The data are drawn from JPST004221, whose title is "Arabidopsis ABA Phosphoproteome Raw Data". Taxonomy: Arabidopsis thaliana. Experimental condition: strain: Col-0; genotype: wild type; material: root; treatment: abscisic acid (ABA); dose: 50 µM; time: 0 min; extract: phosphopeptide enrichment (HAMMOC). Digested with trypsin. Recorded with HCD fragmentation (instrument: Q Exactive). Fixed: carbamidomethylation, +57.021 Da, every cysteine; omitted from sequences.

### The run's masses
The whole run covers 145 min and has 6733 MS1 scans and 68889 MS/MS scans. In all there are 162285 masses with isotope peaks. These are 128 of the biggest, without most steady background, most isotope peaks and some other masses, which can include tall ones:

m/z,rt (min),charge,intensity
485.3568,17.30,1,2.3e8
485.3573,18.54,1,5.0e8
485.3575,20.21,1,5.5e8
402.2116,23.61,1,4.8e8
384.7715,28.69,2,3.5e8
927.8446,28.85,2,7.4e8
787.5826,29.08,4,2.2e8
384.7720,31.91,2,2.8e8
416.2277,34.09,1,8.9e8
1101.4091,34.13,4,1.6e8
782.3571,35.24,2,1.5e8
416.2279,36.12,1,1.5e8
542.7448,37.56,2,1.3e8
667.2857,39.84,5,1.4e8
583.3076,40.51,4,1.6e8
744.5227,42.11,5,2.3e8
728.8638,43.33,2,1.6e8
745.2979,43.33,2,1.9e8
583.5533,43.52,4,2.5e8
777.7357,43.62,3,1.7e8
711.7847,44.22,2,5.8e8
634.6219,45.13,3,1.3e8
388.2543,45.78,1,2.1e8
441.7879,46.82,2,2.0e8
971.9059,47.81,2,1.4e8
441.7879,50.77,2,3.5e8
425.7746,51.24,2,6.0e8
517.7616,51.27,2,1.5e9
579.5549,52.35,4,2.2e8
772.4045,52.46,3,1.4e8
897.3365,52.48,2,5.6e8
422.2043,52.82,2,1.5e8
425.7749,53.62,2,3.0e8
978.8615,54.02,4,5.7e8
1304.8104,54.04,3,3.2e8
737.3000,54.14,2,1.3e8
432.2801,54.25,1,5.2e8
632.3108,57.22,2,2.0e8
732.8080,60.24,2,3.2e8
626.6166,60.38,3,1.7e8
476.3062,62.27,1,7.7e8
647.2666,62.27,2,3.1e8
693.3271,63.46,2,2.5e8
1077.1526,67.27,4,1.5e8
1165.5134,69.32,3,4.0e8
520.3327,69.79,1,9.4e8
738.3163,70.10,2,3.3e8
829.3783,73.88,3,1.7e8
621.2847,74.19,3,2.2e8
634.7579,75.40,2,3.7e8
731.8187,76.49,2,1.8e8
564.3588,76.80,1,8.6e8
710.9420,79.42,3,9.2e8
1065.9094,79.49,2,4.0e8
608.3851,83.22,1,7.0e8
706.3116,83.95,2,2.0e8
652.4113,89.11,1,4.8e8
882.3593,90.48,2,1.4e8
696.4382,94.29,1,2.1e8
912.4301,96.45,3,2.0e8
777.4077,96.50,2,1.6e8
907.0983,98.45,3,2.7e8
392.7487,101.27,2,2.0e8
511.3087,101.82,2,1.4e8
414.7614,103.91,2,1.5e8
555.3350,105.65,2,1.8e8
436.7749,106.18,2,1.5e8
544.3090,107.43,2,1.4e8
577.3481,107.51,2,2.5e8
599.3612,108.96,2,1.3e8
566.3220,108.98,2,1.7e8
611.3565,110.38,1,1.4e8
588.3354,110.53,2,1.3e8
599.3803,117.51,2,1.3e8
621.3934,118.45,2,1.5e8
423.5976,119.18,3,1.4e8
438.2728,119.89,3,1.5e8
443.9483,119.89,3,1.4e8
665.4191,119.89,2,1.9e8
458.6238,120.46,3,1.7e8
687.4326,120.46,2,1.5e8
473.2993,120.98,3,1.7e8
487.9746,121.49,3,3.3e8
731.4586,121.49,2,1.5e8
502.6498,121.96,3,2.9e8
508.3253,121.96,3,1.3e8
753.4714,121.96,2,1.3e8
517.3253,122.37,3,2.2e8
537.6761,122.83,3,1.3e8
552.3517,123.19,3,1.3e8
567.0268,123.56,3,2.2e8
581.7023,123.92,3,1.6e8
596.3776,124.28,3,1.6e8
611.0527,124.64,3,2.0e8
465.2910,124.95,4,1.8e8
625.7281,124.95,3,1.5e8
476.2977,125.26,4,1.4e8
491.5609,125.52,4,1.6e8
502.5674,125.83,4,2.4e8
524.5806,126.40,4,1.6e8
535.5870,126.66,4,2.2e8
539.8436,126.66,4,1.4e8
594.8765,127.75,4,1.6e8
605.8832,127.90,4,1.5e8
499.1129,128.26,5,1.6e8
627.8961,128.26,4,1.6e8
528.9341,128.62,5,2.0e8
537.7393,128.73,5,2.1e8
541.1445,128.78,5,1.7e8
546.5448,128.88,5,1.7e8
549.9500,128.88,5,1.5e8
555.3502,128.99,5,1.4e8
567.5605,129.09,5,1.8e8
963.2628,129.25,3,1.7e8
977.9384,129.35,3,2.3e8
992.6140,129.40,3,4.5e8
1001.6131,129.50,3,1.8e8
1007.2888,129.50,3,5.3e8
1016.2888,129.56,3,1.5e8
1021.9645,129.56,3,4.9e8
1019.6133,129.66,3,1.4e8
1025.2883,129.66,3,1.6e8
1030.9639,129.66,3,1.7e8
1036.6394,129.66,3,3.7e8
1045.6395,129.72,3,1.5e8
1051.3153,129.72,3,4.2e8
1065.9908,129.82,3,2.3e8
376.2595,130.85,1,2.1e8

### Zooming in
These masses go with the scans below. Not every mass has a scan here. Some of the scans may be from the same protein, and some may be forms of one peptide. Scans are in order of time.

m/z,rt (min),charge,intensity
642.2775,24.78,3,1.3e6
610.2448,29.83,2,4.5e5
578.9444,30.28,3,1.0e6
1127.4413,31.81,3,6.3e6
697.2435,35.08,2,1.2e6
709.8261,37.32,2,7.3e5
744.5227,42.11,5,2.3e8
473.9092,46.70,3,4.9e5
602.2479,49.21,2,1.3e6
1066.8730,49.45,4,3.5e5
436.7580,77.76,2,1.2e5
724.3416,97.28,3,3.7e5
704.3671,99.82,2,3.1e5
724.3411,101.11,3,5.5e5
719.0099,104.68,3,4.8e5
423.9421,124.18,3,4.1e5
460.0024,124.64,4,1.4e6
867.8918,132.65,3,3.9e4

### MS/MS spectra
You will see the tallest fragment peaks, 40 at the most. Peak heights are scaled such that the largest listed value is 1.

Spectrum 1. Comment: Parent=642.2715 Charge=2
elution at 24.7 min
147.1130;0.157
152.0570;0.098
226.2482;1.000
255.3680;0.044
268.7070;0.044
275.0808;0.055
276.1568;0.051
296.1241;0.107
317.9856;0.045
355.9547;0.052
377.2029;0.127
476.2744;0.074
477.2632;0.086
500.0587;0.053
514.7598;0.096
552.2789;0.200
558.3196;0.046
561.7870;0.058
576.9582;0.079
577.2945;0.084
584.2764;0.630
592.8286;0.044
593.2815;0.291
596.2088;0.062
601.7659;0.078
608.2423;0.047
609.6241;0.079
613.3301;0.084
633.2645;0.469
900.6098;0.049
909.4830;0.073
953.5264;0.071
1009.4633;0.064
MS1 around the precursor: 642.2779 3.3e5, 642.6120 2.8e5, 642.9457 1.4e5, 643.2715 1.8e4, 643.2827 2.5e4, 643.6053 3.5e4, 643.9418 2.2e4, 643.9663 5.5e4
Call: EM[Oxidation]NS[Phospho]LHVTEK (95%)
Source protein: TOG domain-containing protein (C24_LOCUS22139, A0A5S9Y454)
Fragment annotation:
147.1130;0.157 y1
152.0570;0.098 ?
226.2482;1.000 ?
255.3680;0.044 ?
268.7070;0.044 ?
275.0808;0.055 ?
276.1568;0.051 y2
296.1241;0.107 ?
317.9856;0.045 ?
355.9547;0.052 ?
377.2029;0.127 y3
476.2744;0.074 y4
477.2632;0.086 ?
500.0587;0.053 ?
514.7598;0.096 ?
552.2789;0.200 ?
558.3196;0.046 ?
561.7870;0.058 ?
576.9582;0.079 ?
577.2945;0.084 ?
584.2764;0.630 ?
592.8286;0.044 ?
593.2815;0.291 parent-H3PO4²⁺
596.2088;0.062 ?
601.7659;0.078 ?
608.2423;0.047 ?
609.6241;0.079 ?
613.3301;0.084 y5
633.2645;0.469 parent-H2O²⁺
900.6098;0.049 ?
909.4830;0.073 y8-H3PO4
953.5264;0.071 ?
1009.4633;0.064 ?

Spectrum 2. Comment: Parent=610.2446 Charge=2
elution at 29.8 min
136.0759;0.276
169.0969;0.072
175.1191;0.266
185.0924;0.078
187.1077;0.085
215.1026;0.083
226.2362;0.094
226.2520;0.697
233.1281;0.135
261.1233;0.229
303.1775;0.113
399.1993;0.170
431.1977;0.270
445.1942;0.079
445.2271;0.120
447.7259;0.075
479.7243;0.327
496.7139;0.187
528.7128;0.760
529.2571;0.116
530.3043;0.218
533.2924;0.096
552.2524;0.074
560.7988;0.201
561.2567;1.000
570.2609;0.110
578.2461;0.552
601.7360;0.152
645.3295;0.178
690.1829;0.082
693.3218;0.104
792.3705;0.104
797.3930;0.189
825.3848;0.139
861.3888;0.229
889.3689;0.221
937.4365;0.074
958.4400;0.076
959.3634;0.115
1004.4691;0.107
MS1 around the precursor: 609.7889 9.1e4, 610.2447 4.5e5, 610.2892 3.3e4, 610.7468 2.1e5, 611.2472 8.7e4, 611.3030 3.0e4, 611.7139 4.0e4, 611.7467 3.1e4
Call: YPS[Phospho]M[Oxidation]DNIQR (99%)
Source protein: Protein transport protein SEC16B homolog (SEC16B, Q9FGK8)
Fragment annotation:
136.0759;0.276 immonium Y
169.0969;0.072 ?
175.1191;0.266 y1
185.0924;0.078 ?
187.1077;0.085 ?
215.1026;0.083 ?
226.2362;0.094 ?
226.2520;0.697 ?
233.1281;0.135 a2
261.1233;0.229 b2
303.1775;0.113 y2
399.1993;0.170 ?
431.1977;0.270 y7-H3PO4²⁺
445.1942;0.079 ?
445.2271;0.120 ?
447.7259;0.075 ?
479.7243;0.327 y8-H3PO4²⁺
496.7139;0.187 y8-CH4SO²⁺
528.7128;0.760 y8²⁺
529.2571;0.116 ?
530.3043;0.218 y4
533.2924;0.096 ?
552.2524;0.074 ?
560.7988;0.201 ?
561.2567;1.000 parent-H3PO4²⁺
570.2609;0.110 ?
578.2461;0.552 parent-CH4SO²⁺
601.7360;0.152 parent-NH3²⁺
645.3295;0.178 y5
690.1829;0.082 b5
693.3218;0.104 ?
792.3705;0.104 y6
797.3930;0.189 ?
825.3848;0.139 ?
861.3888;0.229 y7-H3PO4
889.3689;0.221 ?
937.4365;0.074 ?
958.4400;0.076 y8-H3PO4
959.3634;0.115 y7
1004.4691;0.107 ?

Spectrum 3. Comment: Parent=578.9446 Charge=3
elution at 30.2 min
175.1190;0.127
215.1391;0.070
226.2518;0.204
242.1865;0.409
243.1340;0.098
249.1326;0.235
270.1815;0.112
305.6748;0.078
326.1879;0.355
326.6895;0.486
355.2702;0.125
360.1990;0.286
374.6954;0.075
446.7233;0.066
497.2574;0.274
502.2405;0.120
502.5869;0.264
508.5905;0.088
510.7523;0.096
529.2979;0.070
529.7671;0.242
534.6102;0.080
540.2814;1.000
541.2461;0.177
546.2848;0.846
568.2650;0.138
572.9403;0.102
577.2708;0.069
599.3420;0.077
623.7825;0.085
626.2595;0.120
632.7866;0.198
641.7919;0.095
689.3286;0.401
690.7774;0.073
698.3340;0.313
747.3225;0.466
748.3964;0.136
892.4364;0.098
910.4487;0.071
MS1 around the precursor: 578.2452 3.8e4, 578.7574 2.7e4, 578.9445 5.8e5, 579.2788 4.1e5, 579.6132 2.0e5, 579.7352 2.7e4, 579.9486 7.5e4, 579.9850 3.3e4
Call: LKLEDQSGSS[Phospho]IHGQR (45%) / LKLEDQSGS[Phospho]SIHGQR (35%) / LKLEDQS[Phospho]GSSIHGQR (15%)
Same sequence; the site is what is uncertain.
Source protein: Spatacsin carboxy-terminus protein (At4g39420, F4JW20)
Fragment annotation, assuming the first:
175.1190;0.127 y1
215.1391;0.070 internal LE-CO
226.2518;0.204 ?
242.1865;0.409 b2
243.1340;0.098 internal LE
249.1326;0.235 y4²⁺
270.1815;0.112 ?
305.6748;0.078 y5²⁺
326.1879;0.355 ?
326.6895;0.486 ?
355.2702;0.125 b3
360.1990;0.286 y3
374.6954;0.075 ?
446.7233;0.066 ?
497.2574;0.274 y4
502.2405;0.120 ?
502.5869;0.264 ?
508.5905;0.088 ?
510.7523;0.096 ?
529.2979;0.070 ?
529.7671;0.242 ?
534.6102;0.080 ?
540.2814;1.000 ?
541.2461;0.177 y14³⁺
546.2848;0.846 parent-H3PO4³⁺
568.2650;0.138 ?
572.9403;0.102 parent-H2O³⁺
577.2708;0.069 y11-H3PO4²⁺
599.3420;0.077 b5
623.7825;0.085 ?
626.2595;0.120 y11²⁺
632.7866;0.198 ?
641.7919;0.095 y12-H3PO4²⁺
689.3286;0.401 ?
690.7774;0.073 y12²⁺
698.3340;0.313 y13-H3PO4²⁺
747.3225;0.466 y13²⁺
748.3964;0.136 ?
892.4364;0.098 ?
910.4487;0.071 y9-H3PO4

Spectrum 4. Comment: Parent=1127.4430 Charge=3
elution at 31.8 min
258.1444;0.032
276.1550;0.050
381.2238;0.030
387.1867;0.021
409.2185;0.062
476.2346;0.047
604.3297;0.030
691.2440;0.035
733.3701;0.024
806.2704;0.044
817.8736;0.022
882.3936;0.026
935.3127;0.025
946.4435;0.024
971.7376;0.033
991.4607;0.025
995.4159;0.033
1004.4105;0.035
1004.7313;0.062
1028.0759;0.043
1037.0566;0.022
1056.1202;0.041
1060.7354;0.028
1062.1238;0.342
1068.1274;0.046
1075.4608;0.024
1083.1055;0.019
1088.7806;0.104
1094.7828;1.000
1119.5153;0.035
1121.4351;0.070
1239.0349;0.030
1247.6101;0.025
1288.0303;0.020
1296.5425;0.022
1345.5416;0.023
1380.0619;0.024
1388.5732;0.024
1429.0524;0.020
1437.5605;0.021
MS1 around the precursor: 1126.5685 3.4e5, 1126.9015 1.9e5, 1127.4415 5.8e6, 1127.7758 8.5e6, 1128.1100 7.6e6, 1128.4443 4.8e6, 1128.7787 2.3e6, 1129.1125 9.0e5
Call: unidentified

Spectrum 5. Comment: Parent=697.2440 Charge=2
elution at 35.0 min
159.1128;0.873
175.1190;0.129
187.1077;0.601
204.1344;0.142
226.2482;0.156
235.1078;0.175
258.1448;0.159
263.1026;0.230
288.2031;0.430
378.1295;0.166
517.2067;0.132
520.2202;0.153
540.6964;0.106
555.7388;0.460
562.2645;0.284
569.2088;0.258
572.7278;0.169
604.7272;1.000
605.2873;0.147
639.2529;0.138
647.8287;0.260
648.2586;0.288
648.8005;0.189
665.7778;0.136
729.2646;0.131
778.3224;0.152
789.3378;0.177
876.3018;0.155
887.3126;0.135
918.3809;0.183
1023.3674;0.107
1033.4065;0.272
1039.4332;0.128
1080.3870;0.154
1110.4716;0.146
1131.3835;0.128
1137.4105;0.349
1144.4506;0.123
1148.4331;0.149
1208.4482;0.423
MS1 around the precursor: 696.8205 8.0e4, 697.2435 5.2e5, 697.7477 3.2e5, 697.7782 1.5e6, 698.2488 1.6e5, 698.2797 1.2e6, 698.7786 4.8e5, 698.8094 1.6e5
Call: FDDES[Phospho]DSDDIR (95%)
Source protein: Protein transport protein SEC16B homolog (SEC16B, Q9FGK8)
Fragment annotation:
159.1128;0.873 ?
175.1190;0.129 y1
187.1077;0.601 ?
204.1344;0.142 ?
226.2482;0.156 ?
235.1078;0.175 a2
258.1448;0.159 ?
263.1026;0.230 b2
288.2031;0.430 y2
378.1295;0.166 b3
517.2067;0.132 y9-H3PO4²⁺
520.2202;0.153 ?
540.6964;0.106 ?
555.7388;0.460 ?
562.2645;0.284 ?
569.2088;0.258 ?
572.7278;0.169 ?
604.7272;1.000 ?
605.2873;0.147 y5
639.2529;0.138 ?
647.8287;0.260 ?
648.2586;0.288 parent-H3PO4²⁺
648.8005;0.189 ?
665.7778;0.136 ?
729.2646;0.131 ?
778.3224;0.152 ?
789.3378;0.177 y7-H3PO4
876.3018;0.155 ?
887.3126;0.135 y7
918.3809;0.183 y8-H3PO4
1023.3674;0.107 ?
1033.4065;0.272 y9-H3PO4
1039.4332;0.128 ?
1080.3870;0.154 ?
1110.4716;0.146 ?
1131.3835;0.128 y9
1137.4105;0.349 ?
1144.4506;0.123 ?
1148.4331;0.149 y10-H3PO4
1208.4482;0.423 ?

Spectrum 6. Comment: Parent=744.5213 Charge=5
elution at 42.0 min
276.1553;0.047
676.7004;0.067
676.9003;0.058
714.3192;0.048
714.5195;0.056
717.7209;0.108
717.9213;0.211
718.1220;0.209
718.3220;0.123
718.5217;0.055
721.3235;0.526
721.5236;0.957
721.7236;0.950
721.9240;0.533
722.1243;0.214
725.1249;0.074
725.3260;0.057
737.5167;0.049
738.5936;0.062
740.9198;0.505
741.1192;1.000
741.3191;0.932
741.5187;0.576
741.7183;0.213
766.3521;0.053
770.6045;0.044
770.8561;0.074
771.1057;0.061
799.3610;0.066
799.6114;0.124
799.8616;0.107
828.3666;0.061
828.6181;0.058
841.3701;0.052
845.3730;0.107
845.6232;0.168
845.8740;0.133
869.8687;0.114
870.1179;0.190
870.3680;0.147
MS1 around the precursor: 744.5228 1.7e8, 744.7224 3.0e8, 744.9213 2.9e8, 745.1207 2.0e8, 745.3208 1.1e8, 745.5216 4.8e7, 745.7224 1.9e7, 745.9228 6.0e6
Call: unassigned

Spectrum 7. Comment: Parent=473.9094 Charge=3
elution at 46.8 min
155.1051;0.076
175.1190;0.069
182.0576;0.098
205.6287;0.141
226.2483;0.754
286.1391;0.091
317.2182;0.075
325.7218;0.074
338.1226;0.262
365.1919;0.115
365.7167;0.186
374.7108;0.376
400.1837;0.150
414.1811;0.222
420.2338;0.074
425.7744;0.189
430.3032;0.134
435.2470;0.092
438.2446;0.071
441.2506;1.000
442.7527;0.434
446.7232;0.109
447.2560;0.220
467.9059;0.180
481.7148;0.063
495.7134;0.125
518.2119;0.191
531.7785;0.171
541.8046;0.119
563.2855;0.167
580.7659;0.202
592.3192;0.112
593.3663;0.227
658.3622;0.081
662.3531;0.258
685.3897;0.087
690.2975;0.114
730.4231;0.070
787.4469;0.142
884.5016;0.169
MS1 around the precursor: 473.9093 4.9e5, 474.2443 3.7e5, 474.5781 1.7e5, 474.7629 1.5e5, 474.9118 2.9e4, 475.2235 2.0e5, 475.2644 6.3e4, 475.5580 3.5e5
Call: FHVSYQGQALNR (35%) / DGYKPRGSGVNGGR (10%)
The fragments do not clearly separate these candidates.
Source protein: ACT domain-containing protein ACR12 (ACR12, Q9LZ23), if the peptide is right
Fragment annotation, assuming the first:
155.1051;0.076 ?
175.1190;0.069 y1
182.0576;0.098 ?
205.6287;0.141 ?
226.2483;0.754 ?
286.1391;0.091 ?
317.2182;0.075 ?
325.7218;0.074 ?
338.1226;0.262 ?
365.1919;0.115 ?
365.7167;0.186 ?
374.7108;0.376 ?
400.1837;0.150 ?
414.1811;0.222 ?
420.2338;0.074 ?
425.7744;0.189 ?
430.3032;0.134 ?
435.2470;0.092 ?
438.2446;0.071 ?
441.2506;1.000 ?
442.7527;0.434 ?
446.7232;0.109 ?
447.2560;0.220 ?
467.9059;0.180 parent-H2O³⁺
481.7148;0.063 ?
495.7134;0.125 ?
518.2119;0.191 ?
531.7785;0.171 ?
541.8046;0.119 ?
563.2855;0.167 ?
580.7659;0.202 ?
592.3192;0.112 ?
593.3663;0.227 ?
658.3622;0.081 y6
662.3531;0.258 ?
685.3897;0.087 ?
690.2975;0.114 ?
730.4231;0.070 ?
787.4469;0.142 ?
884.5016;0.169 ?

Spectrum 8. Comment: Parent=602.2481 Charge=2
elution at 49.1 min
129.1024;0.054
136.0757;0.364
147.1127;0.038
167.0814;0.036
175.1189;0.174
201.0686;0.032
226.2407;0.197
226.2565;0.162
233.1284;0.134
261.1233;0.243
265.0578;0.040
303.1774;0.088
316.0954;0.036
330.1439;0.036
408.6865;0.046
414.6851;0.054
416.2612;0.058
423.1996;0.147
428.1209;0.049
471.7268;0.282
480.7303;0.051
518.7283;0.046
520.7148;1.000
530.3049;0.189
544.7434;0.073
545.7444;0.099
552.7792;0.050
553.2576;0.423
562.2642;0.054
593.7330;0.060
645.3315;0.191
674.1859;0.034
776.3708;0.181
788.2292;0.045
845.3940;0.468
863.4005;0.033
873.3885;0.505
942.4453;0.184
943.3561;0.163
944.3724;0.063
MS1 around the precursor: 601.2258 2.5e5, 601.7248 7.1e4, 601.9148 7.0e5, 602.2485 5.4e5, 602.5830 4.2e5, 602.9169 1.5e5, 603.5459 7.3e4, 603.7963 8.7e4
Relative to scan 2, this peptide measures about 15.99 Da lighter. Shared peaks include scan 2's b2, y1, y2, y4 and y5. Shifted by that mass, divided by the ion's charge: that scan's b5 to 674.1859, y6 to 776.3708, y8²⁺ to 520.7148.
Call: YPS[Phospho]MDNIQR (99%)
Source protein: Protein transport protein SEC16B homolog (SEC16B, Q9FGK8)
Fragment annotation:
129.1024;0.054 ?
136.0757;0.364 immonium Y
147.1127;0.038 ?
167.0814;0.036 ?
175.1189;0.174 y1
201.0686;0.032 ?
226.2407;0.197 ?
226.2565;0.162 ?
233.1284;0.134 a2
261.1233;0.243 b2
265.0578;0.040 internal PS[Phospho]
303.1774;0.088 y2
316.0954;0.036 ?
330.1439;0.036 b3-H3PO4
408.6865;0.046 ?
414.6851;0.054 ?
416.2612;0.058 y3
423.1996;0.147 y7-H3PO4²⁺
428.1209;0.049 b3
471.7268;0.282 y8-H3PO4²⁺
480.7303;0.051 ?
518.7283;0.046 ?
520.7148;1.000 y8²⁺
530.3049;0.189 y4
544.7434;0.073 ?
545.7444;0.099 ?
552.7792;0.050 ?
553.2576;0.423 parent-H3PO4²⁺
562.2642;0.054 ?
593.7330;0.060 parent-NH3²⁺
645.3315;0.191 y5
674.1859;0.034 b5
776.3708;0.181 y6
788.2292;0.045 b6
845.3940;0.468 y7-H3PO4
863.4005;0.033 ?
873.3885;0.505 ?
942.4453;0.184 y8-H3PO4
943.3561;0.163 ?
944.3724;0.063 ?

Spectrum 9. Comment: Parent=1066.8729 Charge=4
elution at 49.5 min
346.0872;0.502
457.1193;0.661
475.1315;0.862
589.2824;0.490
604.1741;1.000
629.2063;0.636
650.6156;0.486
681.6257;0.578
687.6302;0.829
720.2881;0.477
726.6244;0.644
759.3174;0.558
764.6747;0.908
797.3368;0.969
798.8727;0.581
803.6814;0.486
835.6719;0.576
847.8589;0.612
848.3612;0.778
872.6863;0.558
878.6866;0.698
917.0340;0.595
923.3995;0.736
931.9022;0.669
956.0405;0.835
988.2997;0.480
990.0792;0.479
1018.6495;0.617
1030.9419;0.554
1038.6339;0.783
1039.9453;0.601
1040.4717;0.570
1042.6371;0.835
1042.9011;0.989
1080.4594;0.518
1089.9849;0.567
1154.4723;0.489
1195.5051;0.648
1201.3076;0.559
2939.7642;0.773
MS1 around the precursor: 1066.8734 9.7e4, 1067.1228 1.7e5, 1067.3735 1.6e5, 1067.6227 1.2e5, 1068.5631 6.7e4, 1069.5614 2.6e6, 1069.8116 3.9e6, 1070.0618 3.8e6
Call: none found

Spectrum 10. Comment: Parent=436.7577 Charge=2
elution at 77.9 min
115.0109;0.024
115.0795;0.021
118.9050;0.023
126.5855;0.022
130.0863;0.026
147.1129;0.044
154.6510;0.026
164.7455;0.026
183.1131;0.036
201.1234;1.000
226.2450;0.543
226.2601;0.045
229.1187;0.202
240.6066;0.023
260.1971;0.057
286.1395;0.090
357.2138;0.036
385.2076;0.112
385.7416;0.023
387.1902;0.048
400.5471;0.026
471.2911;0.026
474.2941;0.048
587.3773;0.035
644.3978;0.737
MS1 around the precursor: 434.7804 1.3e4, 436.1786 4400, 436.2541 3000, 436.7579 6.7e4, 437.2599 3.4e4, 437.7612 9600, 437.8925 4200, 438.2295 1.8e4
Call: DLGLDVIK (85%)
Source protein: ACT domain-containing protein ACR12 (ACR12, Q9LZ23)
Fragment annotation:
115.0109;0.024 ?
115.0795;0.021 ?
118.9050;0.023 ?
126.5855;0.022 ?
130.0863;0.026 y1-NH3
147.1129;0.044 y1
154.6510;0.026 ?
164.7455;0.026 ?
183.1131;0.036 ?
201.1234;1.000 a2
226.2450;0.543 ?
226.2601;0.045 ?
229.1187;0.202 b2
240.6066;0.023 ?
260.1971;0.057 y2
286.1395;0.090 b3
357.2138;0.036 ?
385.2076;0.112 internal GLDV
385.7416;0.023 ?
387.1902;0.048 ?
400.5471;0.026 ?
471.2911;0.026 ?
474.2941;0.048 y4
587.3773;0.035 y5
644.3978;0.737 y6

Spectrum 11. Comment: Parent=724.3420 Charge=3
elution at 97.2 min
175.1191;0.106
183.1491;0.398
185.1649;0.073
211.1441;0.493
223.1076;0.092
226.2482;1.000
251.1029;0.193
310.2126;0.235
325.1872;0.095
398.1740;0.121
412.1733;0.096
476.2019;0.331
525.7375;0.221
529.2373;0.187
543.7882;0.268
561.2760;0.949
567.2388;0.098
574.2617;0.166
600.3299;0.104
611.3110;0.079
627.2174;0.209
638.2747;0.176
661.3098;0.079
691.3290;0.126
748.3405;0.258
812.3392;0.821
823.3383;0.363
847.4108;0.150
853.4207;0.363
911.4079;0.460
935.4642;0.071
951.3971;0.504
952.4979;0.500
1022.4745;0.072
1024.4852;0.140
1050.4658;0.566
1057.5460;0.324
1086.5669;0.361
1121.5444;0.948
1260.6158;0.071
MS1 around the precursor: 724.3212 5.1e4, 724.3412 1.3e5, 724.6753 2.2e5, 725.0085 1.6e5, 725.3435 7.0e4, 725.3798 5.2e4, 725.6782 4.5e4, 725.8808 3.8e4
Call: Y[Phospho]PQSAPVQVPLVSSAM[Oxidation]MNR (40%) / YPQS[Phospho]APVQVPLVSSAMM[Oxidation]NR (30%) / YPQS[Phospho]APVQVPLVSSAM[Oxidation]MNR (25%)
Same sequence; the site is what is uncertain.
Source protein: Protein S40-7 (S40-7, Q9LKA1)
Fragment annotation, assuming the first:
175.1191;0.106 y1
183.1491;0.398 internal PL-CO
185.1649;0.073 ?
211.1441;0.493 internal PL
223.1076;0.092 ?
226.2482;1.000 ?
251.1029;0.193 ?
310.2126;0.235 internal VPL
325.1872;0.095 internal PVQ
398.1740;0.121 ?
412.1733;0.096 ?
476.2019;0.331 ?
525.7375;0.221 ?
529.2373;0.187 ?
543.7882;0.268 ?
561.2760;0.949 y10²⁺
567.2388;0.098 y4
574.2617;0.166 ?
600.3299;0.104 ?
611.3110;0.079 ?
627.2174;0.209 b5
638.2747;0.176 y5
661.3098;0.079 y6-CH4SO
691.3290;0.126 ?
748.3405;0.258 y7-CH4SO
812.3392;0.821 y7
823.3383;0.363 b7
847.4108;0.150 y8-CH4SO
853.4207;0.363 ?
911.4079;0.460 y8
935.4642;0.071 ?
951.3971;0.504 b8
952.4979;0.500 ?
1022.4745;0.072 a9
1024.4852;0.140 y9
1050.4658;0.566 b9
1057.5460;0.324 y10-CH4SO
1086.5669;0.361 ?
1121.5444;0.948 y10
1260.6158;0.071 ?

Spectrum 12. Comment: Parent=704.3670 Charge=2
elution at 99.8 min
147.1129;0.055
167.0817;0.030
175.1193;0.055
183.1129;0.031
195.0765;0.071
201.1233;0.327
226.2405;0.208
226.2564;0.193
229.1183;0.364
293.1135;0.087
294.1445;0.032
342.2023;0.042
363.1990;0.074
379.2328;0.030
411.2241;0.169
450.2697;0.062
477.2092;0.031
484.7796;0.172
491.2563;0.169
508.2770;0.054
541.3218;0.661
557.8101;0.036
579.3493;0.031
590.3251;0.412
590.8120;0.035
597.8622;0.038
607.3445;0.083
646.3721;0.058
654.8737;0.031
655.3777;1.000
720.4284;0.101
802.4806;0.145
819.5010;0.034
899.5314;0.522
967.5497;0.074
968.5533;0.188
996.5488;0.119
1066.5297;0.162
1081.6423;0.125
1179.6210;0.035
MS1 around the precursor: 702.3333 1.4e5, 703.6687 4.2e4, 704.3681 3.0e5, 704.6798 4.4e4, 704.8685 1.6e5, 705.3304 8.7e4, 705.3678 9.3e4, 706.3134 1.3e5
Call: DLLS[Phospho]PVIVQTSR (99%)
Source protein: Tubby-like F-box protein 10 (TULP10, Q9FRH7)
Fragment annotation:
147.1129;0.055 ?
167.0817;0.030 ?
175.1193;0.055 y1
183.1129;0.031 ?
195.0765;0.071 ?
201.1233;0.327 a2
226.2405;0.208 ?
226.2564;0.193 ?
229.1183;0.364 b2
293.1135;0.087 ?
294.1445;0.032 ?
342.2023;0.042 b3
363.1990;0.074 y3
379.2328;0.030 ?
411.2241;0.169 b4-H3PO4
450.2697;0.062 y8²⁺
477.2092;0.031 internal LS[Phospho]PV
484.7796;0.172 y9-H3PO4²⁺
491.2563;0.169 y4
508.2770;0.054 b5-H3PO4
541.3218;0.661 y10-H3PO4²⁺
557.8101;0.036 ?
579.3493;0.031 ?
590.3251;0.412 y5
590.8120;0.035 ?
597.8622;0.038 y11-H3PO4²⁺
607.3445;0.083 b6-H3PO4
646.3721;0.058 ?
654.8737;0.031 ?
655.3777;1.000 parent-H3PO4²⁺
720.4284;0.101 b7-H3PO4
802.4806;0.145 y7
819.5010;0.034 b8-H3PO4
899.5314;0.522 y8
967.5497;0.074 ?
968.5533;0.188 y9-H3PO4
996.5488;0.119 ?
1066.5297;0.162 y9
1081.6423;0.125 y10-H3PO4
1179.6210;0.035 y10

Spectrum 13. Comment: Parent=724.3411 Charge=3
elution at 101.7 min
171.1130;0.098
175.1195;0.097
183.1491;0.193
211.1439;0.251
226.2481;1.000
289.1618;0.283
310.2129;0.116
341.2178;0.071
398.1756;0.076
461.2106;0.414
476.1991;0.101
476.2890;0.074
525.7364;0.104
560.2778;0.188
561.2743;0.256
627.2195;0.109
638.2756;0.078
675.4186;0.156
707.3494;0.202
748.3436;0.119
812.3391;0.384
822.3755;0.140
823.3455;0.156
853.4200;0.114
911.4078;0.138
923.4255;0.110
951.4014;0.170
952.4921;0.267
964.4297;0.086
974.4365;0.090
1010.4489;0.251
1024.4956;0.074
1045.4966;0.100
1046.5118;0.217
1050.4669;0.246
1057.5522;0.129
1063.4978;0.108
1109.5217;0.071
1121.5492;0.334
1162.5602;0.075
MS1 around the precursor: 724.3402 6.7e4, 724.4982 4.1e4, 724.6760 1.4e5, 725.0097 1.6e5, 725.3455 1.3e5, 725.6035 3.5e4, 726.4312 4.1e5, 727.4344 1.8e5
Call: YPQS[Phospho]APVQVPLVSSAM[Oxidation]MNR (90%)
Source protein: Protein S40-7 (S40-7, Q9LKA1)
Fragment annotation:
171.1130;0.098 ?
175.1195;0.097 y1
183.1491;0.193 ?
211.1439;0.251 ?
226.2481;1.000 ?
289.1618;0.283 y2
310.2129;0.116 internal VPL
341.2178;0.071 ?
398.1756;0.076 ?
461.2106;0.414 ?
476.1991;0.101 ?
476.2890;0.074 ?
525.7364;0.104 ?
560.2778;0.188 ?
561.2743;0.256 y10²⁺
627.2195;0.109 b5
638.2756;0.078 y5
675.4186;0.156 ?
707.3494;0.202 ?
748.3436;0.119 y7-CH4SO
812.3391;0.384 y7
822.3755;0.140 ?
823.3455;0.156 b7
853.4200;0.114 b8-H3PO4
911.4078;0.138 y8
923.4255;0.110 ?
951.4014;0.170 b8
952.4921;0.267 b9-H3PO4
964.4297;0.086 ?
974.4365;0.090 ?
1010.4489;0.251 ?
1024.4956;0.074 y9
1045.4966;0.100 ?
1046.5118;0.217 ?
1050.4669;0.246 b9
1057.5522;0.129 y10-CH4SO
1063.4978;0.108 ?
1109.5217;0.071 ?
1121.5492;0.334 y10
1162.5602;0.075 ?
Likely interfering peptide: GILGYTEDDVVSTDFVGDNR, charge 3, m/z 724.68; its peaks: b2 171.1130, b4 341.2178, y4 461.2106, y5 560.2778, y6 707.3494, y7 822.3755, y8 923.4255, b9 964.4297, y9 1010.4489, b10 1063.4978, y10 1109.5217, b11 1162.5602

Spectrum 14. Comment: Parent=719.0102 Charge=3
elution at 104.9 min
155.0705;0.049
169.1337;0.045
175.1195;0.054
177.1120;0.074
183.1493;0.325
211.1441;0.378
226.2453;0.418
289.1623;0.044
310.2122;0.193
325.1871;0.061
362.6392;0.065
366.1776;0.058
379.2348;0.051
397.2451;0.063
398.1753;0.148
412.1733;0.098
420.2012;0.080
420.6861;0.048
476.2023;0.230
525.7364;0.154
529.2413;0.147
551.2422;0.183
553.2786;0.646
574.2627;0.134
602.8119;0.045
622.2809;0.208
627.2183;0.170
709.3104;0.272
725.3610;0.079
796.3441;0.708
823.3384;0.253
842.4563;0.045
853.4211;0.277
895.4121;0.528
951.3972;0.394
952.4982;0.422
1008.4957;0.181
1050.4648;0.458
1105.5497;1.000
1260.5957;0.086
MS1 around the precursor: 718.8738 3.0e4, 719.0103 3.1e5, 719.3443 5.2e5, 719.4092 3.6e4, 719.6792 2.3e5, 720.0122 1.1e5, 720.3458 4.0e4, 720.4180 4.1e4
Against scan 13, the neutral mass is about 15.99 Da lighter. Recurring here: scan 13's b5, b7, b8, b9, y1 and y2. Shifted by that mass: scan 13's y5 to 622.2809, y7 to 796.3441, y8 to 895.4121, y9 to 1008.4957, y10 to 1105.5497.
Call: YPQS[Phospho]APVQVPLVSSAMMNR (80%) / Y[Phospho]PQSAPVQVPLVSSAMMNR (10%) / PYQS[Phospho]APVQVPLVSSAMMNR (5%)
Source protein: Protein S40-7 (S40-7, Q9LKA1)
Fragment annotation, assuming the first:
155.0705;0.049 ?
169.1337;0.045 ?
175.1195;0.054 y1
177.1120;0.074 ?
183.1493;0.325 internal PL-CO
211.1441;0.378 internal PL
226.2453;0.418 ?
289.1623;0.044 y2
310.2122;0.193 internal VPL
325.1871;0.061 internal PVQ
362.6392;0.065 ?
366.1776;0.058 ?
379.2348;0.051 ?
397.2451;0.063 internal PLVS
398.1753;0.148 ?
412.1733;0.098 ?
420.2012;0.080 y3
420.6861;0.048 ?
476.2023;0.230 ?
525.7364;0.154 ?
529.2413;0.147 b5-H3PO4
551.2422;0.183 y4
553.2786;0.646 y10²⁺
574.2627;0.134 ?
602.8119;0.045 y11²⁺
622.2809;0.208 y5
627.2183;0.170 b5
709.3104;0.272 y6
725.3610;0.079 b7-H3PO4
796.3441;0.708 y7
823.3384;0.253 b7
842.4563;0.045 ?
853.4211;0.277 b8-H3PO4
895.4121;0.528 y8
951.3972;0.394 b8
952.4982;0.422 ?
1008.4957;0.181 y9
1050.4648;0.458 b9
1105.5497;1.000 y10
1260.5957;0.086 b11

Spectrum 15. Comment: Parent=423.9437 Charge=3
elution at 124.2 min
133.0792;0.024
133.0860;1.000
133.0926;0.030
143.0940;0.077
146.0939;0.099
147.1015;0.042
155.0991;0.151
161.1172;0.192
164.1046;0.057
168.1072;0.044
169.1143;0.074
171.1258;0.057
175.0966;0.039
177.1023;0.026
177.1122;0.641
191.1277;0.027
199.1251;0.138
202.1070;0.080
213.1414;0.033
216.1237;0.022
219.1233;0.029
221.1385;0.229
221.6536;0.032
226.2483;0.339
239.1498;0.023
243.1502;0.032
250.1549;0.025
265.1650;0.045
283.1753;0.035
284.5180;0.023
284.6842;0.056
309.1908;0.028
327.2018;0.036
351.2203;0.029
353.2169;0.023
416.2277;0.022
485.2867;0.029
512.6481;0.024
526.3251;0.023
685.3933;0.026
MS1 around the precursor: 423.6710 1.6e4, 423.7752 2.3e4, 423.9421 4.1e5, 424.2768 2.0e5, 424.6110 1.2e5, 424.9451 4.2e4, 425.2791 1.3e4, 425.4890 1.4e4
Call: unassigned

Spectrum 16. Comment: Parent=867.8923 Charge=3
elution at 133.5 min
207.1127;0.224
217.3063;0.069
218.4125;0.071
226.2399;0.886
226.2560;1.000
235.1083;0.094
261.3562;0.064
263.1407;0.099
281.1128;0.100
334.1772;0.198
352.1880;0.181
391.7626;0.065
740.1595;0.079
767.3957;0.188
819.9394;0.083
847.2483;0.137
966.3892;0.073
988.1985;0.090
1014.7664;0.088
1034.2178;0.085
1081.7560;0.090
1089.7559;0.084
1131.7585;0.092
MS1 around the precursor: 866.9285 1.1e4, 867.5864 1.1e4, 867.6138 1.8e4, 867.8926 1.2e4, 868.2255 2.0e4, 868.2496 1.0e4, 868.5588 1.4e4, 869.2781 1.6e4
Call: no peptide assigned

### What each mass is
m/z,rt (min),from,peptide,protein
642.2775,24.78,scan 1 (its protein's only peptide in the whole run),EM[Oxidation]NS[Phospho]LHVTEK,TOG domain-containing protein (A0A5S9Y454) (rests on one peptide)
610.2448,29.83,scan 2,YPS[Phospho]M[Oxidation]DNIQR,SEC16B
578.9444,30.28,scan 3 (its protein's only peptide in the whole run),LKLEDQSGSS[Phospho]IHGQR (site uncertain),Spatacsin carboxy-terminus protein (F4JW20) (rests on one peptide)
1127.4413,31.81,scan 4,unassigned,-
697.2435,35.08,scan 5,FDDES[Phospho]DSDDIR,SEC16B
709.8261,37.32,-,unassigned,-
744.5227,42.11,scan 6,unassigned,-
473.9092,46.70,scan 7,FHVSYQGQALNR (only a guess),"ACR12, if the peptide is right"
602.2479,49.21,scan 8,YPS[Phospho]MDNIQR,SEC16B
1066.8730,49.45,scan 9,unassigned,-
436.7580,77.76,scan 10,DLGLDVIK,ACR12
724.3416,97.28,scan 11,Y[Phospho]PQSAPVQVPLVSSAM[Oxidation]MNR (site uncertain),S40-7
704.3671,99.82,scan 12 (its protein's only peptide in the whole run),DLLS[Phospho]PVIVQTSR,TULP10 (rests on one peptide)
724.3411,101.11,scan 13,YPQS[Phospho]APVQVPLVSSAM[Oxidation]MNR,S40-7
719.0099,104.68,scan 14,YPQS[Phospho]APVQVPLVSSAMMNR (site uncertain),S40-7
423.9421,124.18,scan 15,unassigned,-
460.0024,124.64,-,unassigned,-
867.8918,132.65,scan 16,unassigned,-

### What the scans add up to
- Scans 2, 5 and 8: 2 peptides of Protein transport protein SEC16B homolog (SEC16B, Q9FGK8). These scans cover residues 42-52 and 1292-1300 of its 1361 residues.